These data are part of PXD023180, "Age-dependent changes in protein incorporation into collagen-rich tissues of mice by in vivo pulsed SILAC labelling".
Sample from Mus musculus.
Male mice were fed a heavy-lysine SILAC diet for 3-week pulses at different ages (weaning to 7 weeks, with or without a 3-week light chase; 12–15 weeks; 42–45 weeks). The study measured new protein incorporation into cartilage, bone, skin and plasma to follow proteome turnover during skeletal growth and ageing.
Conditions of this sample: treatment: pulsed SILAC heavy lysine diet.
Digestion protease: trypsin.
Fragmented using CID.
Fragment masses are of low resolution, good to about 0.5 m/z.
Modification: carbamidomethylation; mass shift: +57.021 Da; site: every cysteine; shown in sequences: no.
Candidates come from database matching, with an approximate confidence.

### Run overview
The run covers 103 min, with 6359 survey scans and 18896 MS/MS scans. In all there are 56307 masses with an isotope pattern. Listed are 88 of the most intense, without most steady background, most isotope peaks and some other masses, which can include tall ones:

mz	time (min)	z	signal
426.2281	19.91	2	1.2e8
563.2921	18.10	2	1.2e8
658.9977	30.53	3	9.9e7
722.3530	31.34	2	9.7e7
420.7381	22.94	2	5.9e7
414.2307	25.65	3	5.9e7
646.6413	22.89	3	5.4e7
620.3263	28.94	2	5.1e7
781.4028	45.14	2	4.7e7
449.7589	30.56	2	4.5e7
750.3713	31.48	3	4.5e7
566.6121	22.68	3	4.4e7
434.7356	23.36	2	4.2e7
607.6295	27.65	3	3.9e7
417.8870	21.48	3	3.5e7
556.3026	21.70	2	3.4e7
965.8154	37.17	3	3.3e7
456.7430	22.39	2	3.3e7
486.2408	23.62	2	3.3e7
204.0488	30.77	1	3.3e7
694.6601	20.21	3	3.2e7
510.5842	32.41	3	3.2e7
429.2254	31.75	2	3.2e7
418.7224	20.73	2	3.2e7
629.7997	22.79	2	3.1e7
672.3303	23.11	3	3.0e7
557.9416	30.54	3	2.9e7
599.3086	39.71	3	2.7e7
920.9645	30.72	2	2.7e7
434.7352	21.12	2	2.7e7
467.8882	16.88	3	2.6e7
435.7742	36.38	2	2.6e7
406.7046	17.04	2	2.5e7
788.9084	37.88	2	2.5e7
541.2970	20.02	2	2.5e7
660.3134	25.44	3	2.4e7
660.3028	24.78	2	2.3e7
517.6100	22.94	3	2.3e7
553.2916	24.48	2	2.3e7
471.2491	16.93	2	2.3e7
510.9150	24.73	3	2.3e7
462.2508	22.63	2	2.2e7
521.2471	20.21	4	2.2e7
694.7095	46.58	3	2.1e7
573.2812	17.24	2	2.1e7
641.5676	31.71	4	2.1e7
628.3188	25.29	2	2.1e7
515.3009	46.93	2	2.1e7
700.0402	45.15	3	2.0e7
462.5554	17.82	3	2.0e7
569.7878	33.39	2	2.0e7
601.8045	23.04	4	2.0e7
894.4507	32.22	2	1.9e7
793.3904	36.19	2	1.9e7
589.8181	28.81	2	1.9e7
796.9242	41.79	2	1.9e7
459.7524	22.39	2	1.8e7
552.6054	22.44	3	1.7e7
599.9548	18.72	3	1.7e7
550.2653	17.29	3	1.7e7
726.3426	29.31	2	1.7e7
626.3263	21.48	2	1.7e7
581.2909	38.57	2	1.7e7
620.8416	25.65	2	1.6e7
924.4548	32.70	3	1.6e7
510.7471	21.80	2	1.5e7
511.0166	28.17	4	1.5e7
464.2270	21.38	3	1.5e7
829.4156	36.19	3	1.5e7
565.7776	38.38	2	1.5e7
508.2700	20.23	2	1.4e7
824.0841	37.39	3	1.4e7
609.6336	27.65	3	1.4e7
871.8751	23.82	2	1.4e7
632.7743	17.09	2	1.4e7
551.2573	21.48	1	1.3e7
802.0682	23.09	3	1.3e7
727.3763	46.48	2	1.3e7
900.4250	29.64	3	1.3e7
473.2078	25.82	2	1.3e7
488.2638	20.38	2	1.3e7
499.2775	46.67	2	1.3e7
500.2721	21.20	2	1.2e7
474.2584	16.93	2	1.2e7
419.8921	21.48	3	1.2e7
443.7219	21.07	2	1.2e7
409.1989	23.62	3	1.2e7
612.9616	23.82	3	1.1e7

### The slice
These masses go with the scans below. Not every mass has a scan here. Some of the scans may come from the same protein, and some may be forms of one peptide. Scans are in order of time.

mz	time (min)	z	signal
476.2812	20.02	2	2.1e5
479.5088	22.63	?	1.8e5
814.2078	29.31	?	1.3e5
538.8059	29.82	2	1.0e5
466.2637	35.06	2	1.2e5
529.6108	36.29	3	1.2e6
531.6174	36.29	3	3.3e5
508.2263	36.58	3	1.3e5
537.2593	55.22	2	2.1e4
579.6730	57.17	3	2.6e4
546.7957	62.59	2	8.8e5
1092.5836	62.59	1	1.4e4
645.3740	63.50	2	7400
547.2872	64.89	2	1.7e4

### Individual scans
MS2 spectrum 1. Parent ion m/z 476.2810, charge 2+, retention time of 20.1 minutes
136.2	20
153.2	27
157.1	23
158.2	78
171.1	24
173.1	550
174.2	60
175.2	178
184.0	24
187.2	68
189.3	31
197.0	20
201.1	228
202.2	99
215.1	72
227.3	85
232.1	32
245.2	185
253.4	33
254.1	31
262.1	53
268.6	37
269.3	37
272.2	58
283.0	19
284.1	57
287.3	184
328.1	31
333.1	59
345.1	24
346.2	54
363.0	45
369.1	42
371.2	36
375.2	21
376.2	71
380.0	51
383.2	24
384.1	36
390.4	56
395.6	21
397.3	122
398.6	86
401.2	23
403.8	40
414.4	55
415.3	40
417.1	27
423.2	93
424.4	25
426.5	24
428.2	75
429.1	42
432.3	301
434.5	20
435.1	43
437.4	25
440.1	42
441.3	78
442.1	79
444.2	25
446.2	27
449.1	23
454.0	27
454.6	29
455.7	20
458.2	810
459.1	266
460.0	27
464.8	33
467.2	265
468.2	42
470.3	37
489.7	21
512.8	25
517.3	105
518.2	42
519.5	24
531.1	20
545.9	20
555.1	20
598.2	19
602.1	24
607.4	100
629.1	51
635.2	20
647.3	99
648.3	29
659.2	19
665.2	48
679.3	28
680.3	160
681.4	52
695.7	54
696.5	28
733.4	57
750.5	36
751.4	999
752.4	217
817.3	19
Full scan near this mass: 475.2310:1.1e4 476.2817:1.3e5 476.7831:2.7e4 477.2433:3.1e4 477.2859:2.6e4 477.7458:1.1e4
Peaks accounted for:
| m/z | ion |
|---|---|
| 751.4 | y6+ |
| 173.1 | a2+ |
| 467.2 | precursor-H2O++ |
| 201.1 | b2+ |
| 752.4 | y6+ isotope |
| 287.3 | y2+ |
| 680.3 | y5+ |
| 517.3 | y4+ |
| 647.3 | b6-H2O+ |
| 272.2 | b3+ |
| 733.4 | y6-H2O+ |
| 681.4 | y5+ isotope |
| 665.2 | b6+ |
| 435.1 | b4+ |
| 269.3 | y2-H2O+ |
| 648.3 | b6-H2O+ isotope |
| 153.2 | y1+ |
Peptide: TVAYTEK[+6.0201]K[+6.0201]
Reliability: 98%

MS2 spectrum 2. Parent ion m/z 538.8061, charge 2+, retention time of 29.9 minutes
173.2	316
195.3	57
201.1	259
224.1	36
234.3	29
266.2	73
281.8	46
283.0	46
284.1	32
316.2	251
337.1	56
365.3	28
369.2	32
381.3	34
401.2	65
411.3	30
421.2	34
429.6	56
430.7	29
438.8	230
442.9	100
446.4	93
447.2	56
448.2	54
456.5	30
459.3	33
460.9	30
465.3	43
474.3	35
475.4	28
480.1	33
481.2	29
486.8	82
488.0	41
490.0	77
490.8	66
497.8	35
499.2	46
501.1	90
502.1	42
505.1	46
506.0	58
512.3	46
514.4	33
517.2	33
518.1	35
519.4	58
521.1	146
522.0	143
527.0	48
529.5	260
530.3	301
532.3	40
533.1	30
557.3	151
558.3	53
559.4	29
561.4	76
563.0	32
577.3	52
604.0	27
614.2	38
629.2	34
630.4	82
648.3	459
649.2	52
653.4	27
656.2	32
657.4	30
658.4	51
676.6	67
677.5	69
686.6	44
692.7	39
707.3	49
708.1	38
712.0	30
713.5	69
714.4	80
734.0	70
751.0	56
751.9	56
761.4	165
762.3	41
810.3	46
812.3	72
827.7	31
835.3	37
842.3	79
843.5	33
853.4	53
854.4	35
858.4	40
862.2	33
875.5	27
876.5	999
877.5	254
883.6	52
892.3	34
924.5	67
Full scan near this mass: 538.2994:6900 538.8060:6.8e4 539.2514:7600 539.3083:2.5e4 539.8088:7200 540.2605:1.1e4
Peaks accounted for:
| m/z | ion |
|---|---|
| 876.5 | y8+ |
| 648.3 | y6+ |
| 173.2 | a2+ |
| 201.1 | b2+ |
| 877.5 | y8+ isotope |
| 316.2 | b3+ |
| 438.8 | y8++ |
| 761.4 | y7+ |
| 630.4 | y6-H2O+ |
| 561.4 | y5+ |
| 924.5 | b9+ |
| 401.2 | a4+ |
| 853.4 | b8+ |
| 649.2 | y6+ isotope |
| 762.3 | y7+ isotope |
| 224.1 | y2+ |
| 854.4 | b8+ isotope |
| 474.3 | y4+ |
Peptide: TVDLSSHLAK[+6.0201]
Reliability: 99%

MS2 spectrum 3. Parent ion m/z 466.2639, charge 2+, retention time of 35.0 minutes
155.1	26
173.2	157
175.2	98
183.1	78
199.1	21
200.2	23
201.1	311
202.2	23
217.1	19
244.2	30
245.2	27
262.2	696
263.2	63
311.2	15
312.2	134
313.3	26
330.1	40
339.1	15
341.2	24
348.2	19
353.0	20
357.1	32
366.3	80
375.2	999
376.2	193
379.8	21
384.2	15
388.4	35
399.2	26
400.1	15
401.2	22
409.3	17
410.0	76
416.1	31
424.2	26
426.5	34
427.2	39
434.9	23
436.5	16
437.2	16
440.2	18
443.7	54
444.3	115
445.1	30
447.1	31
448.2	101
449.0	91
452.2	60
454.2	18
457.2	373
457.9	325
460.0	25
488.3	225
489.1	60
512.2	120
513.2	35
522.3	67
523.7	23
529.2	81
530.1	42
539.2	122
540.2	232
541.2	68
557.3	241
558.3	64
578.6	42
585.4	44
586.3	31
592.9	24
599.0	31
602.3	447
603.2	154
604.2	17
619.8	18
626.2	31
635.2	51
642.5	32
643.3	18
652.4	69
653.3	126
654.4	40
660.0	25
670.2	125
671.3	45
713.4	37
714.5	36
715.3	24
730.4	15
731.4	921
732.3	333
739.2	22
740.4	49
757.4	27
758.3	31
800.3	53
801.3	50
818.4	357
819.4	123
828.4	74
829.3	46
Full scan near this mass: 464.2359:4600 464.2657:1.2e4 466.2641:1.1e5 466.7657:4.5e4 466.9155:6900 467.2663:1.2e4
Peaks accounted for:
| m/z | ion |
|---|---|
| 375.2 | y3+ |
| 731.4 | y6+ |
| 262.2 | y2+ |
| 602.3 | y5+ |
| 457.2 | precursor-H2O++ |
| 818.4 | y7+ |
| 732.3 | y6+ isotope |
| 201.1 | b2+ |
| 557.3 | b5+ |
| 540.2 | b5-NH3+ |
| 488.3 | y4+ |
| 376.2 | y3+ isotope |
| 173.2 | a2+ |
| 603.2 | y5+ isotope |
| 312.2 | b3-H2O+ |
| 653.3 | b6-NH3+ |
| 670.2 | b6+ |
| 819.4 | y7+ isotope |
| 539.2 | b5-H2O+ |
| 444.3 | b4+ |
| 175.2 | y1+ |
| 183.1 | b2-H2O+ |
| 652.4 | b6-H2O+ |
| 541.2 | b5-NH3+ isotope |
| 558.3 | b5+ isotope |
| 489.1 | y4+ isotope |
| 740.4 | b7-NH3+ |
| 671.3 | b6+ isotope |
| 330.1 | b3+ |
| 654.4 | b6-NH3+ isotope |
| 427.2 | b4-NH3+ |
| 713.4 | y6-H2O+ |
| 445.1 | b4+ isotope |
| 757.4 | b7+ |
Peptide: LSQ[+0.9840]NLISR
Reliability: 95%
Competing matches: LSQN[+0.9840]LISR [5%]

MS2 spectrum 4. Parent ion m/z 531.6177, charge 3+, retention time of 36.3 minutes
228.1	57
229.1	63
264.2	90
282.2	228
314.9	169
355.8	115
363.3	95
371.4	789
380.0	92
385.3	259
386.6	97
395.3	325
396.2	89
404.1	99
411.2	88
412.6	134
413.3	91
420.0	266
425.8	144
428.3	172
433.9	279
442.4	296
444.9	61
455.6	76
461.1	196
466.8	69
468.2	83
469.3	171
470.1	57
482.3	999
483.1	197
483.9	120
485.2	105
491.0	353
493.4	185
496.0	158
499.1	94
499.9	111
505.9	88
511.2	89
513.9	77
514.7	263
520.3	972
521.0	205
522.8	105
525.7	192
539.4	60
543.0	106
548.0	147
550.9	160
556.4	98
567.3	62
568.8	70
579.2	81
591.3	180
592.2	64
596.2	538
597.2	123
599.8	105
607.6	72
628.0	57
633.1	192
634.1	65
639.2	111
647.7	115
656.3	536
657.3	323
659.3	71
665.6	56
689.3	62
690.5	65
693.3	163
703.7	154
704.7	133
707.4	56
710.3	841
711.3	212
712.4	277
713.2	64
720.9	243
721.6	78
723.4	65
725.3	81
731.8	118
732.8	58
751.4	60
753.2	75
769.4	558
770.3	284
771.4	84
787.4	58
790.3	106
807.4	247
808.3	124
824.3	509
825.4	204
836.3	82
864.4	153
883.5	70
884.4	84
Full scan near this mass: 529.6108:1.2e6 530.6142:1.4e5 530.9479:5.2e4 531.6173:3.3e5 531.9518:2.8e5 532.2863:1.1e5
Peaks accounted for:
| m/z | ion |
|---|---|
| 482.3 | y4+ |
| 710.3 | y6+ |
| 769.4 | b6+ |
| 596.2 | y5+ |
| 656.3 | b5+ or b11++ |
| 824.3 | y7+ |
| 395.3 | y3+ |
| 442.4 | b7++ |
| 770.3 | b6+ isotope |
| 385.3 | b6++ |
| 720.9 | b12++ |
| 282.2 | y2+ |
| 711.3 | y6+ isotope |
| 825.4 | y7+ isotope |
| 483.1 | y4+ isotope |
| 469.3 | y8++ |
| 550.9 | y9++ |
| 412.6 | y7++ |
| 597.2 | y5+ isotope |
| 355.8 | y6++ |
| 599.8 | b10++ |
| 556.4 | b9++ |
| 396.2 | y3+ isotope |
| 883.5 | b7+ |
| 751.4 | b6-H2O+ |
Peptide: LEHLYLNNNSIEK[+6.0201]
Reliability: 99%

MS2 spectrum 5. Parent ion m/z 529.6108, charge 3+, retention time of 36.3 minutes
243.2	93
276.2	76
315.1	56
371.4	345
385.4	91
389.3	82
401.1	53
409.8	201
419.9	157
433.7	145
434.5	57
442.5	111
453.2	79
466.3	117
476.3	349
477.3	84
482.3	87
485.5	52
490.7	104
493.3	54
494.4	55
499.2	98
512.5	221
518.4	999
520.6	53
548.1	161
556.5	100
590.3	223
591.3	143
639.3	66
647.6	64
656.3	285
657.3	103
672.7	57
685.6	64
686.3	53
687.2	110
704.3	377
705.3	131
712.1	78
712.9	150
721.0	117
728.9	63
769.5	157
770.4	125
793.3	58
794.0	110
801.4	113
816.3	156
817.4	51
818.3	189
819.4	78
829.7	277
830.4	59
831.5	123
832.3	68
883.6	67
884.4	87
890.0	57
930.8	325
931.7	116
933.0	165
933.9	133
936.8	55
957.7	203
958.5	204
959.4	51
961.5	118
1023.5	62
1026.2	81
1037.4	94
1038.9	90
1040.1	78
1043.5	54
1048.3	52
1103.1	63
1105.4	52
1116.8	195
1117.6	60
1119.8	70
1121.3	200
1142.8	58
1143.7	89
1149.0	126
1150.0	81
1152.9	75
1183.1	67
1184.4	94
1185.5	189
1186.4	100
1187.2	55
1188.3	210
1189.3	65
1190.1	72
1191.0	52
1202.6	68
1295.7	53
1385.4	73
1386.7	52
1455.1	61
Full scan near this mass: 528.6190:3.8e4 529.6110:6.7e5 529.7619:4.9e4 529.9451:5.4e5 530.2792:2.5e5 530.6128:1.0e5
Relative to scan 4, the neutral mass is about 6.02 Da lighter. Shared peaks include that scan's b6+, b6++, b7+, b7++, b9++ and b12++. Shifted by that mass: that scan's y2+ to 276.2, y3+ to 389.3, y4+ to 476.3, y5+ to 590.3, y6+ to 704.3.
Peaks accounted for:
| m/z | ion |
|---|---|
| 704.3 | y6+ |
| 476.3 | y4+ |
| 656.3 | b5+ or b11++ |
| 590.3 | y5+ |
| 409.8 | y7++ |
| 818.3 | y7+ |
| 769.5 | b6+ |
| 705.3 | y6+ isotope |
| 721.0 | b12++ |
| 466.3 | y8++ |
| 801.4 | y7-NH3+ |
| 442.5 | b7++ |
| 490.7 | b8-NH3++ or b8-H2O++ |
| 556.5 | b9++ |
| 499.2 | b8++ |
| 243.2 | b2+ |
| 385.4 | b6++ |
| 477.3 | y4+ isotope |
| 389.3 | y3+ |
| 819.4 | y7+ isotope |
| 276.2 | y2+ |
| 883.6 | b7+ |
| 493.3 | b4+ |
| 686.3 | y6-H2O+ |
Peptide: LEHLYLNNNSIEK
Reliability: 99%

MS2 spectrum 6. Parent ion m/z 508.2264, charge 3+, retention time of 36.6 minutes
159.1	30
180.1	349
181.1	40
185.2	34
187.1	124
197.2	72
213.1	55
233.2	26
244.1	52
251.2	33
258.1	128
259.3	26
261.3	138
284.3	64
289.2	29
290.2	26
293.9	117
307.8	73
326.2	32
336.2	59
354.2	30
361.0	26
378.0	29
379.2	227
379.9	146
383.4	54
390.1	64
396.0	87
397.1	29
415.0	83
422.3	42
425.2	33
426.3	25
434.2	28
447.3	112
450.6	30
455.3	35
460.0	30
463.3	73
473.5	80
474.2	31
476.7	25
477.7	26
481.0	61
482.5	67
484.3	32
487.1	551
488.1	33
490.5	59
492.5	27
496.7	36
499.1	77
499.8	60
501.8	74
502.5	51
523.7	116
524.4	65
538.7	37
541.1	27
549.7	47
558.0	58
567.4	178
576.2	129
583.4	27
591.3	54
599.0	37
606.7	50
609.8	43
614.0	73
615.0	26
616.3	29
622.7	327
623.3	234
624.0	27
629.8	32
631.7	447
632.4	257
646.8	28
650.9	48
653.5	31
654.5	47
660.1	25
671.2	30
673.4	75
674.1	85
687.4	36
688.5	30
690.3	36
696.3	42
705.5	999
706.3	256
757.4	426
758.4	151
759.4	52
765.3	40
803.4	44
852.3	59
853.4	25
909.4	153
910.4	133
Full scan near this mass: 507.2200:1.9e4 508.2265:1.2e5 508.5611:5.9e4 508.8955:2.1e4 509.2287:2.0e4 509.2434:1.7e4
Peaks accounted for:
| m/z | ion |
|---|---|
| 705.5 | y5+ or y11++ |
| 631.7 | y10++ |
| 567.4 | y9++ |
| 909.4 | y7+ |
| 261.3 | b2+ |
| 576.2 | y4+ |
| 523.7 | y8++ |
| 447.3 | y3+ |
| 284.3 | y2+ |
| 852.3 | y6+ |
| 671.2 | b6+ |
| 853.4 | y6+ isotope |
Peptide: LM[+15.9949]ESHGFEEYMK[+6.0201]
Reliability: 99%

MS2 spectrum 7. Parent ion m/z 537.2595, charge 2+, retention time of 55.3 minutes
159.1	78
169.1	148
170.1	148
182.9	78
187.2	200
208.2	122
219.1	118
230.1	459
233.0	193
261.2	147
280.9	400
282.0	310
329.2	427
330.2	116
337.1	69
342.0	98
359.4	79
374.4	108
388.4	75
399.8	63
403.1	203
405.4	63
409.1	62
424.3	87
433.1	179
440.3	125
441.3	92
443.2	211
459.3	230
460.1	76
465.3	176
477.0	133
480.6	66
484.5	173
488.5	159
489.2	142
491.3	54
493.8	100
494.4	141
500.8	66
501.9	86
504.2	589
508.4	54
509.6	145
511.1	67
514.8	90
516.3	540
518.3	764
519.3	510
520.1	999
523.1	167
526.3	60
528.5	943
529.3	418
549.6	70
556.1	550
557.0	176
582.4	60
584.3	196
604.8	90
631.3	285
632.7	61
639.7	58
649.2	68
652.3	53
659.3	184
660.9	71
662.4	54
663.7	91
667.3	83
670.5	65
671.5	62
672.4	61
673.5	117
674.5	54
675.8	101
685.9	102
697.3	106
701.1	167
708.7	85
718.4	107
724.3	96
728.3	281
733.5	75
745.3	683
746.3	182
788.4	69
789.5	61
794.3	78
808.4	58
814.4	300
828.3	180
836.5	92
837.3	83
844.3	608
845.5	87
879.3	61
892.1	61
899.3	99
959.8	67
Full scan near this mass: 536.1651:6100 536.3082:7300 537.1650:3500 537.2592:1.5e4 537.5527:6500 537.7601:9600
Peaks accounted for:
| m/z | ion |
|---|---|
| 528.5 | precursor-H2O++ |
| 518.3 | y4+ |
| 745.3 | y6+ |
| 844.3 | y7+ |
| 556.1 | b4+ |
| 230.1 | b1+ |
| 329.2 | b2+ |
| 631.3 | y5+ |
| 443.2 | b3+ |
| 403.1 | y3+ |
| 746.3 | y6+ isotope |
| 557.0 | b4+ isotope |
| 899.3 | b7+ |
| 159.1 | imm W |
Peptide: [+43.0058]-WVNLDNNR
Reliability: 90%

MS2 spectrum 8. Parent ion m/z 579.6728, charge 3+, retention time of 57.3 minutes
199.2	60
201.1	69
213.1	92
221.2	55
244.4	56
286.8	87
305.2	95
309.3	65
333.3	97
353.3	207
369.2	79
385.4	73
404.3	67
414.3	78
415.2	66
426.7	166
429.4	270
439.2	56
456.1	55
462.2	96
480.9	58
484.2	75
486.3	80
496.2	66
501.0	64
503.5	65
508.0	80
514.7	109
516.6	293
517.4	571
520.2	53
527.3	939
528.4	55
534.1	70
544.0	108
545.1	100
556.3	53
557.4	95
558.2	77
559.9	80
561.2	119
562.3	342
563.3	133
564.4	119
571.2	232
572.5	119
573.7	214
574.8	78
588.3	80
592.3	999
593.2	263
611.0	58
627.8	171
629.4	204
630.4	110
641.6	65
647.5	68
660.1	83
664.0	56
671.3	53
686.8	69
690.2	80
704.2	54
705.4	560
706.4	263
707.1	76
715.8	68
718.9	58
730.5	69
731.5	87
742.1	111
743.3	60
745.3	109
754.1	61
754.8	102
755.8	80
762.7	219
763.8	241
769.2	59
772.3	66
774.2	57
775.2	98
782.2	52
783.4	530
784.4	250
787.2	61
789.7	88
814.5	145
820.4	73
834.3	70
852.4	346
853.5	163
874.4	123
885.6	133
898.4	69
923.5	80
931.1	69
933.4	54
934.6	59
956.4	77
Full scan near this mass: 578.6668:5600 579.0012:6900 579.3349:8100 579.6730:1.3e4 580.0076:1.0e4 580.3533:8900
Peaks accounted for:
| m/z | ion |
|---|---|
| 592.3 | y4+ |
| 517.4 | b5+ |
| 705.4 | y5+ |
| 852.4 | y6+ |
| 562.3 | y9++ |
| 429.4 | y3+ |
| 593.2 | y4+ isotope |
| 706.4 | y5+ isotope |
| 353.3 | y5++ |
| 853.5 | y6+ isotope |
| 814.5 | b8+ |
| 885.6 | b9+ |
| 462.2 | y7++ |
| 213.1 | b2+ |
| 508.0 | b10-H2O++ |
| 923.5 | y7+ |
| 404.3 | b4+ |
Peptide: VLGK[+6.0201]LPSLAFLYM[+15.9949]EK[+6.0201]
Reliability: 99%

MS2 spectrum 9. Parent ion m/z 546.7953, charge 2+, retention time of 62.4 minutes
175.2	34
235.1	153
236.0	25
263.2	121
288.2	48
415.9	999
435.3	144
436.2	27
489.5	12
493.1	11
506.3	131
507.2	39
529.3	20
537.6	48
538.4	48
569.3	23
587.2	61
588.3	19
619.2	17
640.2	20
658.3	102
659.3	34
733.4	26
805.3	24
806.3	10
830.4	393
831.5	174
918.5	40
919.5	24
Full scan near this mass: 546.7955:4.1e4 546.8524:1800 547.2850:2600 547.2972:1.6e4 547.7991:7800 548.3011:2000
Peaks accounted for:
| m/z | ion |
|---|---|
| 415.9 | y7++ |
| 830.4 | y7+ |
| 831.5 | y7+ isotope |
| 235.1 | a2+ |
| 435.3 | y3+ |
| 506.3 | y4+ |
| 263.2 | b2+ |
| 658.3 | b6+ |
| 587.2 | b5+ |
| 288.2 | y2+ |
| 918.5 | b8+ |
| 507.2 | y4+ isotope |
| 659.3 | b6+ isotope |
| 175.2 | y1+ |
| 436.2 | y3+ isotope |
| 733.4 | y6+ |
| 919.5 | b8+ isotope |
| 805.3 | b7+ |
| 569.3 | b5-H2O+ |
| 588.3 | b5+ isotope |
| 806.3 | b7+ isotope |
Peptide: DFPNLAFIR
Reliability: 99%

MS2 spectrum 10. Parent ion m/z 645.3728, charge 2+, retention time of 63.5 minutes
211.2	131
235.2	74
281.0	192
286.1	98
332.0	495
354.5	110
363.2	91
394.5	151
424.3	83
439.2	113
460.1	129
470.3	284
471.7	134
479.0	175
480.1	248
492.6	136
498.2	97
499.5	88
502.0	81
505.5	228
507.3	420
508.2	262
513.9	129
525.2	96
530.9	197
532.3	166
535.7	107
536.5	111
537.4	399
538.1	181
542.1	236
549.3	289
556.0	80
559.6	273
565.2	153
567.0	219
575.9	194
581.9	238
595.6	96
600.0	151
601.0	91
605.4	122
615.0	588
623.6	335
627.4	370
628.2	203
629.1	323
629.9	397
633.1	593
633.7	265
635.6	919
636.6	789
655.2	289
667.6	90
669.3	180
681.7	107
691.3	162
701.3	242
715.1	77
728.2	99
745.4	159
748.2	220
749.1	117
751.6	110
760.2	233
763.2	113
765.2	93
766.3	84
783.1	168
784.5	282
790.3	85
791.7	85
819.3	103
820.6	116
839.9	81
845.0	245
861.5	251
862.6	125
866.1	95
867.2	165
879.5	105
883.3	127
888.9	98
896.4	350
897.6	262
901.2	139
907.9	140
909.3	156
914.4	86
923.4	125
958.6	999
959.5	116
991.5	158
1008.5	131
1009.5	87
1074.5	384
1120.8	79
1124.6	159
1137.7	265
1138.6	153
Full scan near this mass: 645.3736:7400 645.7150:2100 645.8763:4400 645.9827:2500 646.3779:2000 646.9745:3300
Peaks accounted for:
| m/z | ion |
|---|---|
| 958.6 | y8+ |
| 332.0 | b3+ |
| 507.3 | y4+ |
| 537.4 | y9++ |
| 896.4 | b8+ |
| 655.2 | b6+ |
| 861.5 | y7+ |
| 542.1 | b5+ |
| 281.0 | y2+ |
| 991.5 | b9-H2O+ |
| 862.6 | y7+ isotope |
| 959.5 | y8+ isotope |
Peptide: TDDPLLQLLQK[+6.0201]
Reliability: 99%

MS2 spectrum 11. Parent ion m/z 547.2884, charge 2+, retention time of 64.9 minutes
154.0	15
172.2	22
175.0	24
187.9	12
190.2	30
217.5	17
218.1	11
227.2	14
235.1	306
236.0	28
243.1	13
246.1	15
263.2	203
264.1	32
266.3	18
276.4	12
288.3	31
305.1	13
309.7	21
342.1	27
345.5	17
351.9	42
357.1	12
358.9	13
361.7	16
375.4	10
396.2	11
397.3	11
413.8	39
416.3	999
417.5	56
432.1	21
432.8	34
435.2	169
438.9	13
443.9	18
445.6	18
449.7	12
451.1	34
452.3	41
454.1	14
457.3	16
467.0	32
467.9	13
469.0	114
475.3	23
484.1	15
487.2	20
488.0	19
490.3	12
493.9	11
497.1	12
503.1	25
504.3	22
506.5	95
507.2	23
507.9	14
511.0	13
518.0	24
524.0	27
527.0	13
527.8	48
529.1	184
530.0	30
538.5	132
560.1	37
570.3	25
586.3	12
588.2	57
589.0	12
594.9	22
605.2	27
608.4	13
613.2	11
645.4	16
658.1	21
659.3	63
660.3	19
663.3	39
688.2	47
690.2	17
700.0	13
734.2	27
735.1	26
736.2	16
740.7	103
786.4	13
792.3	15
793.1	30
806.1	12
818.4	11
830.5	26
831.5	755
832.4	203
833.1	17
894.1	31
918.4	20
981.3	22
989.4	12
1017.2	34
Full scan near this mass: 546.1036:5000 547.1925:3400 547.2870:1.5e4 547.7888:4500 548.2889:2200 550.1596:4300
Relative to scan 9, the neutral mass is about 0.99 Da heavier. The peaks in common include scan 9's b2+, y1+, y2+, y3+, y4+ and y7++.
Peaks accounted for:
| m/z | ion |
|---|---|
| 416.3 | y7++ |
| 831.5 | y7+ |
| 235.1 | a2+ |
| 832.4 | y7+ isotope |
| 263.2 | b2+ |
| 435.2 | y3+ |
| 538.5 | precursor-H2O++ |
| 506.5 | y4+ |
| 659.3 | b6+ |
| 588.2 | b5+ |
| 288.3 | y2+ |
| 342.1 | b3-H2O+ |
| 570.3 | b5-H2O+ |
| 175.0 | y1+ |
| 475.3 | b4+ |
| 660.3 | b6+ isotope |
| 589.0 | b5+ isotope |
Peptide: DFPN[+0.9840]LAFIR
Reliability: 98%

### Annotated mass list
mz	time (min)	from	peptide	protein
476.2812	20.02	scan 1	TVAYTEK[+6.0201]K[+6.0201]	Pdia3
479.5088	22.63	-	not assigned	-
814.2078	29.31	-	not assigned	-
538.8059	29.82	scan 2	TVDLSSHLAK[+6.0201]	Rpn1
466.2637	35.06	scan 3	LSQ[+0.9840]NLISR (site uncertain)	Prelp
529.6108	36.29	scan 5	LEHLYLNNNSIEK	Prelp
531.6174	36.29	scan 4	LEHLYLNNNSIEK[+6.0201]	Prelp
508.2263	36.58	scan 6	LM[+15.9949]ESHGFEEYMK[+6.0201]	Fabp5
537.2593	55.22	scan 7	[+43.0058]-WVNLDNNR	Prelp
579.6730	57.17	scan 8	VLGK[+6.0201]LPSLAFLYM[+15.9949]EK[+6.0201]	Prelp
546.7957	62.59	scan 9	DFPNLAFIR	Prelp
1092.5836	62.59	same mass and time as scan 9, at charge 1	DFPNLAFIR	Prelp
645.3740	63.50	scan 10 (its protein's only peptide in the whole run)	TDDPLLQLLQK[+6.0201]	Dcps (rests on one peptide)
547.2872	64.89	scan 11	DFPN[+0.9840]LAFIR	Prelp

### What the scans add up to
- Scans 3, 4, 5, 7, 8, 9 and 11: 5 peptides of Prolargin (Prelp, Q9JK53). These scans cover residues 126-133, 141-155, 174-181, 260-268 and 309-321 of its 378 residues.